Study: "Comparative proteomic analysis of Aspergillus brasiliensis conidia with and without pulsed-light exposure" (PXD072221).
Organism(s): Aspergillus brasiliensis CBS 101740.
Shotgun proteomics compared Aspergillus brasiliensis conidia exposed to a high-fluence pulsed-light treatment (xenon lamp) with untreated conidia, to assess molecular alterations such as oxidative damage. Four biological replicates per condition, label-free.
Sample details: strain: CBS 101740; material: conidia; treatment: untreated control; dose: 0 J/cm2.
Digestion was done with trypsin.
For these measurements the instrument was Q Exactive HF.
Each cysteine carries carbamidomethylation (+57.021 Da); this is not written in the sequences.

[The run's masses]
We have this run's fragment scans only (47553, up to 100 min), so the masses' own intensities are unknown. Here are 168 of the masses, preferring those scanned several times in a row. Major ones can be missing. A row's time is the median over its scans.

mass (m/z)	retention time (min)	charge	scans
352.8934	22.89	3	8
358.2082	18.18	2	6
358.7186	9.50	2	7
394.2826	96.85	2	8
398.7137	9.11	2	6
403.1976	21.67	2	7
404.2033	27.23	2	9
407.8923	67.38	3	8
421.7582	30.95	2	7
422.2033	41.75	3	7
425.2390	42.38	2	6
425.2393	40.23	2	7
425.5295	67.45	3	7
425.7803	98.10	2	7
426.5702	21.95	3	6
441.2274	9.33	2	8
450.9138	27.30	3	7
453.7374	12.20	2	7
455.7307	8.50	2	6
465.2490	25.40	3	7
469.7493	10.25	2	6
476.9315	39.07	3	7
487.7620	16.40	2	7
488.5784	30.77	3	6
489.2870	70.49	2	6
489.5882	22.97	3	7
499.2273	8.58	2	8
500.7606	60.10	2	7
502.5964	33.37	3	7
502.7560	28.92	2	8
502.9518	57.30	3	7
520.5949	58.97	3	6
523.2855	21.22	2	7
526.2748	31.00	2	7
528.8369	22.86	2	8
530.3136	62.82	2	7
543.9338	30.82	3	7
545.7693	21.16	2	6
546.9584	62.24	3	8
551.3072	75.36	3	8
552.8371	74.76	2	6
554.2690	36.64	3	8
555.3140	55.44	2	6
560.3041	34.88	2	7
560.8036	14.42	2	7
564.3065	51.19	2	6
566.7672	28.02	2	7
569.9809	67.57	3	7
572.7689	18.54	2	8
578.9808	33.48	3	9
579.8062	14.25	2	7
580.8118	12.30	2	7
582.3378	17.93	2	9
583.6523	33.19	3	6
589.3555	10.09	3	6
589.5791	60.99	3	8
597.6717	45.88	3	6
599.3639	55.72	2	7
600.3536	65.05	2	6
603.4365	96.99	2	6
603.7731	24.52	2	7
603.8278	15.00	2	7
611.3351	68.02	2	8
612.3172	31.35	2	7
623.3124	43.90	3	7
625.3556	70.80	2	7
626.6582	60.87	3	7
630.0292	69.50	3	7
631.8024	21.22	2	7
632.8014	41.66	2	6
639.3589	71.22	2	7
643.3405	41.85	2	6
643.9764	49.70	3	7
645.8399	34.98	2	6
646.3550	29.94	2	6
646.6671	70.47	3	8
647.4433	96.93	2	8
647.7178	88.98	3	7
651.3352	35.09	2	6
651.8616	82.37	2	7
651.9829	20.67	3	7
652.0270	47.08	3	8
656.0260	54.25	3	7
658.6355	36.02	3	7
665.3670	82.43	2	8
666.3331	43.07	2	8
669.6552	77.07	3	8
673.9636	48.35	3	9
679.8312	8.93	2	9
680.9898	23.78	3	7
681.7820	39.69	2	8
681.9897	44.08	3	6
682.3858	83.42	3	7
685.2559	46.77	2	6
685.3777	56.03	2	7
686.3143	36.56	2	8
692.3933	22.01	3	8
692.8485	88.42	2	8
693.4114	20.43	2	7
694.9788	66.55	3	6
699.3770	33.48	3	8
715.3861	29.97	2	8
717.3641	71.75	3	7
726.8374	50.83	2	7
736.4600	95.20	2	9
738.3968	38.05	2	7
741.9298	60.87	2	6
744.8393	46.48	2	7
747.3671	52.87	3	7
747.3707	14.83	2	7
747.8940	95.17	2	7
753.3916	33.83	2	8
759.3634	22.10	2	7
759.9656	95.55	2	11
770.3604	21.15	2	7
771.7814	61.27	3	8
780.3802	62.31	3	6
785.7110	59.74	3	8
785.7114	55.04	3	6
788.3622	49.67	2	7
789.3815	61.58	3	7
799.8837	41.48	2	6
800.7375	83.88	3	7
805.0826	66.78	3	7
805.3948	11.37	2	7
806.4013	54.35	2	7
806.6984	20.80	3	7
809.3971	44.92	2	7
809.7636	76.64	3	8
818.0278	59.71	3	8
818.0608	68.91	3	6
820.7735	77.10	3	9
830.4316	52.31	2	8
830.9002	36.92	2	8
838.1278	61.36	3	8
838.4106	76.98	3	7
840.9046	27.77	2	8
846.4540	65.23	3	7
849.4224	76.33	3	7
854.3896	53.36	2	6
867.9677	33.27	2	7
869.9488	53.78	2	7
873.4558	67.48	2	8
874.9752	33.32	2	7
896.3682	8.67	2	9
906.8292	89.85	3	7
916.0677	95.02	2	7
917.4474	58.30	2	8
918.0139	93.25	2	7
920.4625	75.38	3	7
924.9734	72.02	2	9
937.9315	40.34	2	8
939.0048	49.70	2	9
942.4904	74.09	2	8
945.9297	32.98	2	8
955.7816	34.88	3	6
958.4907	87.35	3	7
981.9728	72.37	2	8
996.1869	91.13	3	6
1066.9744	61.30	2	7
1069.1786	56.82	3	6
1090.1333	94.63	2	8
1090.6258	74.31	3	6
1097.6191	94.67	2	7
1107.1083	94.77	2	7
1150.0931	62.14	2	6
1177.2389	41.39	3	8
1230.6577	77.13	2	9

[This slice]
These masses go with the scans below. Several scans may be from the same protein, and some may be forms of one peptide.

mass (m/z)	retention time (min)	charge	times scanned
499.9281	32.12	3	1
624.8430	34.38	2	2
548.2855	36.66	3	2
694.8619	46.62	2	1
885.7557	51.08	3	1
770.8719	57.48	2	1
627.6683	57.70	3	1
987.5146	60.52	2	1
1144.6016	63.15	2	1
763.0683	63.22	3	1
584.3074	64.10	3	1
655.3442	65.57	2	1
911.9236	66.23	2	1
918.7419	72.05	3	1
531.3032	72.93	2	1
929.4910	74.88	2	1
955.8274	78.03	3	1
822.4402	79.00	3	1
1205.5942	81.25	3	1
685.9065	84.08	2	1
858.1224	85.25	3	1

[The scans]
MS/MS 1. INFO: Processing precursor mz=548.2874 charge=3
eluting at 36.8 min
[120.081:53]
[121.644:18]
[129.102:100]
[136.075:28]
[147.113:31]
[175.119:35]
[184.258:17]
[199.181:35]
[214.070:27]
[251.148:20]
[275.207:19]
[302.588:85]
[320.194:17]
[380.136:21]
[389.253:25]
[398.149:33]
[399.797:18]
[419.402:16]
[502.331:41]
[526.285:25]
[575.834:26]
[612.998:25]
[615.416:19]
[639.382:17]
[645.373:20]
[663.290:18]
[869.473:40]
Sequences that fit:
#1 EMHISTAEEILNKK - strong
From: Probable acetate kinase (ASPBRDRAFT_51827, A0A1L9UX41)
Peak identities: y1+ +K (147.113); y2+ +K (275.207); y3+ +N (389.253); y4+ +L (502.331); y5+ +I (615.416); b3+ +EMH (398.149); y1-H2O+ (129.102); b3-H2O+ (380.136)

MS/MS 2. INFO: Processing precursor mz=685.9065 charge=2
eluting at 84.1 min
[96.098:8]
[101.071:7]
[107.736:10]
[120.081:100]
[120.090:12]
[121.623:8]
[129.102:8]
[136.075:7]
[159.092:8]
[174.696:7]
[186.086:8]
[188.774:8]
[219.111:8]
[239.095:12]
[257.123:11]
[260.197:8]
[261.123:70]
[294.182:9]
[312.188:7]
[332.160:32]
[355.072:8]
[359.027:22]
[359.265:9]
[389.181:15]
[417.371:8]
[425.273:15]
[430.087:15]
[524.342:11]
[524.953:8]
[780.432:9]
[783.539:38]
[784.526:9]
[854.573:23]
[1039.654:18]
Sequences that fit:
#1 (ac)-AFAGQAPTIIVLK - very strong
From: T-complex protein 1 subunit eta (ASPBRDRAFT_44947, A0A1L9UGA7)
Peak identities: y2+ +LK (260.197); y3+ +V (359.265); y7+ (783.539); y8+ +A (854.573); y10+ +GQ (1039.654); b2+ +(ac)-AF (261.123); b3+ +A (332.160); b4+ +G (389.181); y1-H2O+ (129.102); internal GQ (186.086); internal FA (219.111); internal AGQ (257.123); internal PTII (425.273); internal PTIIV (524.342); imm. Q (101.071); imm. F (120.081)

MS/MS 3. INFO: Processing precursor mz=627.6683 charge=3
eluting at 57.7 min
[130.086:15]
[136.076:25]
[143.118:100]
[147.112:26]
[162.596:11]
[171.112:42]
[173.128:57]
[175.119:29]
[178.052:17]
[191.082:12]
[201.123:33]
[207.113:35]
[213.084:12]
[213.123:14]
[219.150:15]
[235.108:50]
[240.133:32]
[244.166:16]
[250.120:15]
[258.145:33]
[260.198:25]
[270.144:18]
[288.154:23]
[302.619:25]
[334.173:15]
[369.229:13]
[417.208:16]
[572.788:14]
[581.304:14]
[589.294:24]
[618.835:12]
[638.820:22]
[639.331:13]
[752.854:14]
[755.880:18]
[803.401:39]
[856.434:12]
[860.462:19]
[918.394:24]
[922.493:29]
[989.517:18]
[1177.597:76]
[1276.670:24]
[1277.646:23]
Sequences that fit:
#1 GLSISFVSTEEDEKVLK - very strong
From: ATP-dependent RNA helicase SUB2 (ASPBRDRAFT_129965, A0A1L9UE91)
Peak identities: y1+ +K (147.112); y2+ +L (260.198); y7+ (860.462); y8+ +E (989.517); y10+ +ST (1177.597); y10++ (589.294); y11+ +V (1276.670); y13++ +SF (755.880); b2+ +GL (171.112); b3+ +S (258.145); y1-NH3+ (130.086); b3-H2O+ (240.133); b14-H2O++ (752.854); a2+ (143.118); internal LS-CO (173.128); internal LS (201.123); internal SF-CO (207.113); internal SF (235.108); internal SIS-H2O (270.144); internal SIS (288.154); internal SFV (334.173)

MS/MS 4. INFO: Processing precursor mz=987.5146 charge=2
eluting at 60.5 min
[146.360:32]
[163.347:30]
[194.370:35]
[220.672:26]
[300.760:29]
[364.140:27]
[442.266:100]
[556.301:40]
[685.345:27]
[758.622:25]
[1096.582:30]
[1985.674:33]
Sequences that fit:
#1 ALTGTTDFAQIAVENPPTK - weak
From: Probable acetate kinase (ASPBRDRAFT_51827, A0A1L9UX41), if the peptide is right
Peak identities: y4+ (442.266); y5+ +N (556.301); y6+ +E (685.345); y10+ (1096.582)

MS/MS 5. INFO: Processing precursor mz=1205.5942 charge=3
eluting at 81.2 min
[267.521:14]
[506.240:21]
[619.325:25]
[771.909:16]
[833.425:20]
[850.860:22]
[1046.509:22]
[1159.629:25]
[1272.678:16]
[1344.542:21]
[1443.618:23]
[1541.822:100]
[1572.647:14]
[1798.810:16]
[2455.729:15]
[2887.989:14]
Sequences that fit:
#1 AITDCGFEHPSEVQQVCIPTAILNVDVLCQAK at M+2 - strong
From: ATP-dependent RNA helicase SUB2 (ASPBRDRAFT_129965, A0A1L9UE91)
Peak identities: y4+ (506.240); y5+ +L (619.325); y7+ +DV (833.425); y9+ +NV (1046.509); y10+ +L (1159.629); y11+ +I (1272.678); y14+ +PTA (1541.822); b12+ (1344.542); b13+ +V (1443.618); b16+ +QQV (1798.810)

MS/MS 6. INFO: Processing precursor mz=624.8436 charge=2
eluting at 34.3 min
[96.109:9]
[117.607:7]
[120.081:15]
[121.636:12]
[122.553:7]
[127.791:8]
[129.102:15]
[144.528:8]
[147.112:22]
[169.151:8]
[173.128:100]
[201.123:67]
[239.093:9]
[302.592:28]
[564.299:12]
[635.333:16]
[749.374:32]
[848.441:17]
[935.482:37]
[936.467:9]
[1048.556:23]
Sequences that fit:
#1 SILSVNAGSSSVK - very strong
From: Probable acetate kinase (ASPBRDRAFT_51827, A0A1L9UX41)
Peak identities: y1+ +K (147.112); y6+ (564.299); y7+ +A (635.333); y8+ +N (749.374); y9+ +V (848.441); y10+ +S (935.482); y11+ +L (1048.556); b2+ +SI (201.123); y1-H2O+ (129.102); a2+ (173.128)

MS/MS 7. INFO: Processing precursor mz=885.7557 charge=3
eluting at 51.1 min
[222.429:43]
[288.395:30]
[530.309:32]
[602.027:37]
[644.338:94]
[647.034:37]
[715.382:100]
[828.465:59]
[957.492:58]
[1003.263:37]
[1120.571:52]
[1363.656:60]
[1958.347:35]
Sequences that fit:
#1 ATDKEVLEENYGGEYELANGAAGVR - strong
From: ubiquitinyl hydrolase 1 (ASPBRDRAFT_157239, A0A1L9UCI2)
Peak identities: y6+ (530.309); y8+ +AN (715.382); y9+ +L (828.465); y11+ +YE (1120.571); y14+ +GGE (1363.656)

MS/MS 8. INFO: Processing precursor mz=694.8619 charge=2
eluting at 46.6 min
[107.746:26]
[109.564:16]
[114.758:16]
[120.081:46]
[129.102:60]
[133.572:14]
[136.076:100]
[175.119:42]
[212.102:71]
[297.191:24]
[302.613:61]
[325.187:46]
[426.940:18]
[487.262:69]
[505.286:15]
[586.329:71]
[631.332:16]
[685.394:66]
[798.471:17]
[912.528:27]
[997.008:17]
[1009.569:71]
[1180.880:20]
Sequences that fit:
#1 ESYPNIVVGTPGR - very strong
From: ATP-dependent RNA helicase SUB2 (ASPBRDRAFT_129965, A0A1L9UE91)
Peak identities: y1+ +R (175.119); y5+ (487.262); y6+ +V (586.329); y7+ +V (685.394); y8+ +I (798.471); y9+ +N (912.528); y10+ +P (1009.569); y10++ (505.286); internal PN (212.102); internal PNI (325.187); imm. Y (136.076)

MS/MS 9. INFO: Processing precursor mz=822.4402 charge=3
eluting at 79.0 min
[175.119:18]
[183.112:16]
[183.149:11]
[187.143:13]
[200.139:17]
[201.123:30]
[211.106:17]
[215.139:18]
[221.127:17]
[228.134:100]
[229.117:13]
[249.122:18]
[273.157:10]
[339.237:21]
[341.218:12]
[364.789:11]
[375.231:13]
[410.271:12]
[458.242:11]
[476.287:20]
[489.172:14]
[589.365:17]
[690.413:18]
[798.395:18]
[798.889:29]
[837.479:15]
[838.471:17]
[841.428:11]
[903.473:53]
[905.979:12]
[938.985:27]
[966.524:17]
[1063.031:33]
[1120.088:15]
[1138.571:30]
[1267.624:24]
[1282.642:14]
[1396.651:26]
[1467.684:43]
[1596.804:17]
Sequences that fit:
#1 INITFAPIKAEEGDEFTLTLSR - strong
From: ubiquitinyl hydrolase 1 (ASPBRDRAFT_157239, A0A1L9UCI2)
Peak identities: y1+ +R (175.119); y3+ +LS (375.231); y4+ +T (476.287); y5+ +L (589.365); y6+ +T (690.413); y7+ +F (837.479); y8+ +E (966.524); y10+ +GD (1138.571); y11+ +E (1267.624); y12+ +E (1396.651); y13+ +A (1467.684); y14++ +K (798.395); y16++ +PI (903.473); y19++ +TFA (1063.031); b2+ +IN (228.134); b3+ +I (341.218); b17++ (938.985); b2-NH3+ (211.106); a2+ (200.139); internal LS-H2O (183.112); internal IT-CO (187.143); internal LS (201.123); internal IT (215.139); internal TF-CO (221.127); internal TF (249.122); internal PIK (339.237)

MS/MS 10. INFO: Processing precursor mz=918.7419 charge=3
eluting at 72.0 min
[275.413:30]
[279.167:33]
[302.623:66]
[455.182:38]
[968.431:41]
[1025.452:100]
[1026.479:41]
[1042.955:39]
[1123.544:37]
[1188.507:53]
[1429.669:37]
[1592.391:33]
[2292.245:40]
Sequences that fit:
#1 VLICQTDEQFEMAYGCVNQYER at M+1 - weak
From: Probable acetate kinase (ASPBRDRAFT_51827, A0A1L9UX41), if the peptide is right
Peak identities: y7+ (968.431); y8+ +G (1025.452); y9+ +Y (1188.507)

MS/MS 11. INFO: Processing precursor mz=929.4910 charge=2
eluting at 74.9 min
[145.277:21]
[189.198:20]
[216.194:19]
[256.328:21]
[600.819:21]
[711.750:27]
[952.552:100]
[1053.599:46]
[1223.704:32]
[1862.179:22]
Sequences that fit:
#1 SVDTTMGLTPLAGLPGATR - weak
From: Probable acetate kinase (ASPBRDRAFT_51827, A0A1L9UX41), if the peptide is right
Peak identities: y10+ (952.552); y11+ +T (1053.599); y13+ +GL (1223.704)

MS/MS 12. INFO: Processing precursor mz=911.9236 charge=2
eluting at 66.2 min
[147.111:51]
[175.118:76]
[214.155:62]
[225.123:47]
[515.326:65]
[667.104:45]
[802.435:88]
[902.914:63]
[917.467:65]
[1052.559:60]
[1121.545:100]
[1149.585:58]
Sequences that fit:
#1 QLCDNAGFDATDILNR - strong
From: T-complex protein 1 subunit eta (ASPBRDRAFT_44947, A0A1L9UGA7)
Peak identities: y1+ +R (175.118); y4+ +ILN (515.326); y7+ +ATD (802.435); y8+ +D (917.467); y10+ +GF (1121.545); b2-NH3+ (225.123); a2+ (214.155); prec-H2O++ (902.914)

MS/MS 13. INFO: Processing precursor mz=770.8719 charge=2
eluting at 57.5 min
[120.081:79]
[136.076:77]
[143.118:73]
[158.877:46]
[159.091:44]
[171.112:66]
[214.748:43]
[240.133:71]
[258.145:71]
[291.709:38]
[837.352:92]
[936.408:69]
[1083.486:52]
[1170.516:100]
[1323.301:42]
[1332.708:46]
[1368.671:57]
Compared with scan 3, this peptide measures about 340.25 Da lighter. Recurring here: scan 3's b2+ and b3+. Shifted by that mass: scan 3's y10+ to 837.352 (y7+ here), y11+ to 936.408 (y8+ here).
Sequences that fit:
#1 GLSISFVSTEEDEK - strong
From: ATP-dependent RNA helicase SUB2 (ASPBRDRAFT_129965, A0A1L9UE91)
Peak identities: y7+ (837.352); y8+ +V (936.408); y9+ +F (1083.486); y10+ +S (1170.516); b2+ +GL (171.112); b3+ +S (258.145); b3-H2O+ (240.133); a2+ (143.118); imm. F (120.081)

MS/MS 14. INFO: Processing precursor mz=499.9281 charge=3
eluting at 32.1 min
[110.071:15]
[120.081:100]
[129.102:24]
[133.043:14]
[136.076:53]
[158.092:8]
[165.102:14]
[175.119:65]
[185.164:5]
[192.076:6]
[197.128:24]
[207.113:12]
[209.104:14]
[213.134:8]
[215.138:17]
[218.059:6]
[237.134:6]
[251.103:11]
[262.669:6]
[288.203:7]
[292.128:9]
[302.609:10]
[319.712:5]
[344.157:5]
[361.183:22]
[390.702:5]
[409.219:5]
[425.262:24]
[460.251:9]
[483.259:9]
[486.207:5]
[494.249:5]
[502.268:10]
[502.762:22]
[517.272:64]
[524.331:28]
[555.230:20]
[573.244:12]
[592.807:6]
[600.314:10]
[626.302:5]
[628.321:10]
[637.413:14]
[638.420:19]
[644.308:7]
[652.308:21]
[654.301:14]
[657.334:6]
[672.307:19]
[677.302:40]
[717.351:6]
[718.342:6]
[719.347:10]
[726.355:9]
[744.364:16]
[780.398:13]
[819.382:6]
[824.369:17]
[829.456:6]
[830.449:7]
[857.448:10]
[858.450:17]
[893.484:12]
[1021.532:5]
Sequences that fit:
#1 ELAYQIKNEYAR - very strong
From: ATP-dependent RNA helicase SUB2 (ASPBRDRAFT_129965, A0A1L9UE91)
Peak identities: y1+ +R (175.119); y3+ +YA (409.219); y5+ +NE (652.308); y6+ +K (780.398); y6++ (390.702); y7+ +I (893.484); y8+ +Q (1021.532); y9++ +Y (592.807); y10++ +A (628.321); y1-NH3+ (158.092); y8-H2O++ (502.268); y8-NH3++ (502.762); a2+ (215.138); prec-NH3+++ (494.249); imm. Y (136.076)
Probable co-eluting peptide: TRQVDGSLLVHIR (3+, m/z 498.62): y2+ (288.203); y3+ (425.262); y4+ (524.331); y5+ (637.413); b6+ (657.334); b7+ (744.364); b8+ (857.448)

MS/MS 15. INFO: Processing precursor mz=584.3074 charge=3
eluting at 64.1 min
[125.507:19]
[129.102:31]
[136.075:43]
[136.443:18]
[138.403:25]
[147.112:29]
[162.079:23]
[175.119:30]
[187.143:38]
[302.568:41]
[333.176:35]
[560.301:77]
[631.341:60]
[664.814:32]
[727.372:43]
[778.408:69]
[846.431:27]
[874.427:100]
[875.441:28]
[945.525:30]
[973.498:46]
Sequences that fit:
#1 LDGRVDAFVFAGGIGEK - strong
From: Probable acetate kinase (ASPBRDRAFT_51827, A0A1L9UX41)
Peak identities: y1+ +K (147.112); y3+ +GE (333.176); y6+ +GGI (560.301); y7+ +A (631.341); y8+ +F (778.408); b7+ (727.372); b9+ +FV (973.498); y1-H2O+ (129.102)

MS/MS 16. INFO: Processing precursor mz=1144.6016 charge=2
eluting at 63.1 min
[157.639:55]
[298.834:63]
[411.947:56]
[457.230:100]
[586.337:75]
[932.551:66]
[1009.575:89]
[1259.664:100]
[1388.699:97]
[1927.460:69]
Sequences that fit:
#1 DVELLSNKESYPNIVVGTPGR at M+1 - strong
From: ATP-dependent RNA helicase SUB2 (ASPBRDRAFT_129965, A0A1L9UE91)
Peak identities: y6+ (586.337); y10+ (1009.575); y12+ +SY (1259.664); y13+ +E (1388.699); b4+ (457.230)

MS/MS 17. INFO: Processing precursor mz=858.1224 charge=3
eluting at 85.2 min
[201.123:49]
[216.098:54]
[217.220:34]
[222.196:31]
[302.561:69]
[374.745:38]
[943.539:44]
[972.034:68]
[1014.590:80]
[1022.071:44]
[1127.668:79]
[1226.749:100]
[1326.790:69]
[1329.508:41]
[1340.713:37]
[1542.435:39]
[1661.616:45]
Sequences that fit:
#1 SQDAEVGDGTTSVVVLAGEILKEVR - strong
From: T-complex protein 1 subunit eta (ASPBRDRAFT_44947, A0A1L9UGA7)
Peak identities: y8+ (943.539); y9+ +A (1014.590); y10+ +L (1127.668); y11+ +V (1226.749); y19++ (972.034); b2+ +SQ (216.098)

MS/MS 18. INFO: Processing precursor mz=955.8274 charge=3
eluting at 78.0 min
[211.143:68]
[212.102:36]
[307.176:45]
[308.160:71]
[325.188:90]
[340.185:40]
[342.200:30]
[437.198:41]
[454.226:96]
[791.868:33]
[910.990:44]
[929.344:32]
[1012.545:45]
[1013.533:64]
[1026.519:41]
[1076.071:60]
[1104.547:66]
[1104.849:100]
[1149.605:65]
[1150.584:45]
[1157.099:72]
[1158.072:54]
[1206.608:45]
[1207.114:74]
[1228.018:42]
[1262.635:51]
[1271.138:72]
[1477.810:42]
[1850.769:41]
Sequences that fit:
#1 NPLEVYVDDDTKLTLHGLQQYYIK - strong
From: ATP-dependent RNA helicase SUB2 (ASPBRDRAFT_129965, A0A1L9UE91)
Peak identities: y8+ (1012.545); y9+ +H (1149.605); y15++ (910.990); y19++ (1157.099); y20++ +V (1206.608); y21++ +E (1271.138); b2+ +NP (212.102); b3+ +L (325.188); b4+ +E (454.226); y21-NH3++ (1262.635); b3-H2O+ (307.176); b3-NH3+ (308.160); b4-NH3+ (437.198); internal PL (211.143); internal PLE (340.185); internal LEV (342.200); y20++ iso1 (1207.114)

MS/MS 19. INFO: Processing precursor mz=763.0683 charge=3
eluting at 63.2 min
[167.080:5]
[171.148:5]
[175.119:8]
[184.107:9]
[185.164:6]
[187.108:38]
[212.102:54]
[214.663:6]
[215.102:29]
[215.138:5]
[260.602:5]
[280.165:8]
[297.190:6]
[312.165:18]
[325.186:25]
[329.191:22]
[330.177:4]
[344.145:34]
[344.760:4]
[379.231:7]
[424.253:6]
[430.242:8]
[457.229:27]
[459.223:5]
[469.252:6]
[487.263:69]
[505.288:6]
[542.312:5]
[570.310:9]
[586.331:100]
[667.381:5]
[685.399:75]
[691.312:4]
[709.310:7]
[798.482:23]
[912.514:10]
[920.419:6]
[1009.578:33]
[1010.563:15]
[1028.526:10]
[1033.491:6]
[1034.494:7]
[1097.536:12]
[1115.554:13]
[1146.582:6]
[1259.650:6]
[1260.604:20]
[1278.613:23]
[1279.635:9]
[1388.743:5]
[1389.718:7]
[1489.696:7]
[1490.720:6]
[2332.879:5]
Against scan 8, the neutral mass is about 898.47 Da heavier. Shared peaks include that scan's y1+, y5+, y6+, y7+, y8+, y9+, y10+ and y10++.
Sequences that fit:
#1 DVELLSNKESYPNIVVGTPGR - very strong
From: ATP-dependent RNA helicase SUB2 (ASPBRDRAFT_129965, A0A1L9UE91)
Peak identities: y1+ +R (175.119); y3+ +PG (329.191); y4+ +T (430.242); y5+ +G (487.263); y6+ +V (586.331); y7+ +V (685.399); y8+ +I (798.482); y9+ +N (912.514); y10+ +P (1009.578); y10++ (505.288); y12+ +SY (1259.650); b2+ +DV (215.102); b3+ +E (344.145); b4+ +L (457.229); b5+ +L (570.310); b9+ (1028.526); b10+ +S (1115.554); b11+ +Y (1278.613); b13+ +PN (1489.696); y3-NH3+ (312.165); y5-H2O+ (469.252); y7-H2O+ (667.381); b10-H2O+ (1097.536); b11-H2O+ (1260.604); a2+ (187.108); internal PN-CO (184.107); internal PN (212.102); internal PNI (325.186); internal SNK (330.177); internal PNIV (424.253); internal SNKE (459.223)

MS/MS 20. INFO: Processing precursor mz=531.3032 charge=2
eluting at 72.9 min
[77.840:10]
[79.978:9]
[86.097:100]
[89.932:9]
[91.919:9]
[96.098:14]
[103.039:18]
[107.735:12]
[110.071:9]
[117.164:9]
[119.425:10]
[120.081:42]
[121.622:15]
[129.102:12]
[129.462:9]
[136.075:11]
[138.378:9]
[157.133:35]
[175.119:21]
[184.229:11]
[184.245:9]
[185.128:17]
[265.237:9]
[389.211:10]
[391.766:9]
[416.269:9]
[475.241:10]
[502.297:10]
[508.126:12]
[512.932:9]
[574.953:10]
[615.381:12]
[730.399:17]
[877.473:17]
Sequences that fit:
#1 LAFDILVDR - very strong
From: Probable acetate kinase (ASPBRDRAFT_51827, A0A1L9UX41)
Peak identities: y1+ +R (175.119); y3+ +VD (389.211); y4+ +L (502.297); y5+ +I (615.381); y6+ +D (730.399); y7+ +F (877.473); b2+ +LA (185.128); a2+ (157.133); imm. L/I (86.097); imm. F (120.081)

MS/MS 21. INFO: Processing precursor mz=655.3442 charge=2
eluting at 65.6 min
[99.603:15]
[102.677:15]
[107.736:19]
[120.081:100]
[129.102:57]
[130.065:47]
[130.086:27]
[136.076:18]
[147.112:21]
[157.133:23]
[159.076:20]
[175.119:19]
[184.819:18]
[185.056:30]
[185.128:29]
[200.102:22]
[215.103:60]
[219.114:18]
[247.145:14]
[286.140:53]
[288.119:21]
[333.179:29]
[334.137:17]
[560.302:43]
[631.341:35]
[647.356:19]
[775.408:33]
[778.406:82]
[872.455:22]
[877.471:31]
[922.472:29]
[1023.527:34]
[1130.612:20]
Compared with scan 15, the neutral mass is about 441.23 Da lighter. Recurring here: scan 15's y1+, y3+, y6+, y7+ and y8+. Moved by the same mass: scan 15's b7+ to 286.140 (b3+ here).
Sequences that fit:
#1 VDAFVFAGGIGEK - very strong
From: Probable acetate kinase (ASPBRDRAFT_51827, A0A1L9UX41)
Peak identities: y1+ +K (147.112); y3+ +GE (333.179); y6+ +GGI (560.302); y7+ +A (631.341); y8+ +F (778.406); y9+ +V (877.471); b2+ +VD (215.103); b3+ +A (286.140); y1-H2O+ (129.102); y1-NH3+ (130.086); internal AF (219.114); internal FV (247.145); internal DAF (334.137); imm. F (120.081)

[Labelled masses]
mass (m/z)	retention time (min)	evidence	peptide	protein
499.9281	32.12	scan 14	ELAYQIKNEYAR	ATP-dependent RNA helicase SUB2 (A0A1L9UE91)
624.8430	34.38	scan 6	SILSVNAGSSSVK	Probable acetate kinase (A0A1L9UX41)
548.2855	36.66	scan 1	EMHISTAEEILNKK	Probable acetate kinase (A0A1L9UX41)
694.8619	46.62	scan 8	ESYPNIVVGTPGR	ATP-dependent RNA helicase SUB2 (A0A1L9UE91)
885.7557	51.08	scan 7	ATDKEVLEENYGGEYELANGAAGVR	ubiquitinyl hydrolase 1 (A0A1L9UCI2)
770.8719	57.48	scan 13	GLSISFVSTEEDEK	ATP-dependent RNA helicase SUB2 (A0A1L9UE91)
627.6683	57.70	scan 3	GLSISFVSTEEDEKVLK	ATP-dependent RNA helicase SUB2 (A0A1L9UE91)
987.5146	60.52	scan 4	ALTGTTDFAQIAVENPPTK (uncertain)	Probable acetate kinase (A0A1L9UX41), if the peptide is right
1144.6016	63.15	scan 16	DVELLSNKESYPNIVVGTPGR at M+1	ATP-dependent RNA helicase SUB2 (A0A1L9UE91)
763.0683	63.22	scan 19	DVELLSNKESYPNIVVGTPGR	ATP-dependent RNA helicase SUB2 (A0A1L9UE91)
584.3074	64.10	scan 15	LDGRVDAFVFAGGIGEK	Probable acetate kinase (A0A1L9UX41)
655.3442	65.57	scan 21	VDAFVFAGGIGEK	Probable acetate kinase (A0A1L9UX41)
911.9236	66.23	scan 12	QLCDNAGFDATDILNR	T-complex protein 1 subunit eta (A0A1L9UGA7)
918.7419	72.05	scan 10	VLICQTDEQFEMAYGCVNQYER at M+1 (uncertain)	Probable acetate kinase (A0A1L9UX41), if the peptide is right
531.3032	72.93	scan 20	LAFDILVDR	Probable acetate kinase (A0A1L9UX41)
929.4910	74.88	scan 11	SVDTTMGLTPLAGLPGATR (uncertain)	Probable acetate kinase (A0A1L9UX41), if the peptide is right
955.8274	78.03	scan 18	NPLEVYVDDDTKLTLHGLQQYYIK	ATP-dependent RNA helicase SUB2 (A0A1L9UE91)
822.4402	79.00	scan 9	INITFAPIKAEEGDEFTLTLSR	ubiquitinyl hydrolase 1 (A0A1L9UCI2)
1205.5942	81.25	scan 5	AITDCGFEHPSEVQQVCIPTAILNVDVLCQAK at M+2	ATP-dependent RNA helicase SUB2 (A0A1L9UE91)
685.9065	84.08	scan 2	(ac)-AFAGQAPTIIVLK	T-complex protein 1 subunit eta (A0A1L9UGA7)
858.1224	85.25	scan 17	SQDAEVGDGTTSVVVLAGEILKEVR	T-complex protein 1 subunit eta (A0A1L9UGA7)

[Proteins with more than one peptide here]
- Scans 1, 6, 15, 20 and 21: 5 peptides of Probable acetate kinase (ASPBRDRAFT_51827, A0A1L9UX41). These scans cover residues 5-17, 272-285, 312-320 and 332-348 of its 417 residues. Scans 4, 10 and 11 may belong here too.
- Scans 2, 12 and 17: 3 peptides of T-complex protein 1 subunit eta (ASPBRDRAFT_44947, A0A1L9UGA7). These scans cover residues 2-14, 89-113 and 456-471 of its 565 residues.
- Scans 3, 5, 8, 13, 14, 16, 18 and 19: 7 peptides of ATP-dependent RNA helicase SUB2 (ASPBRDRAFT_129965, A0A1L9UE91). These scans cover residues 71-102, 136-147, 169-189, 259-282 and 399-415 of its 440 residues.
- Scans 7 and 9: 2 peptides of ubiquitinyl hydrolase 1 (ASPBRDRAFT_157239, A0A1L9UCI2). These scans cover residues 486-510 and 809-830 of its 1114 residues.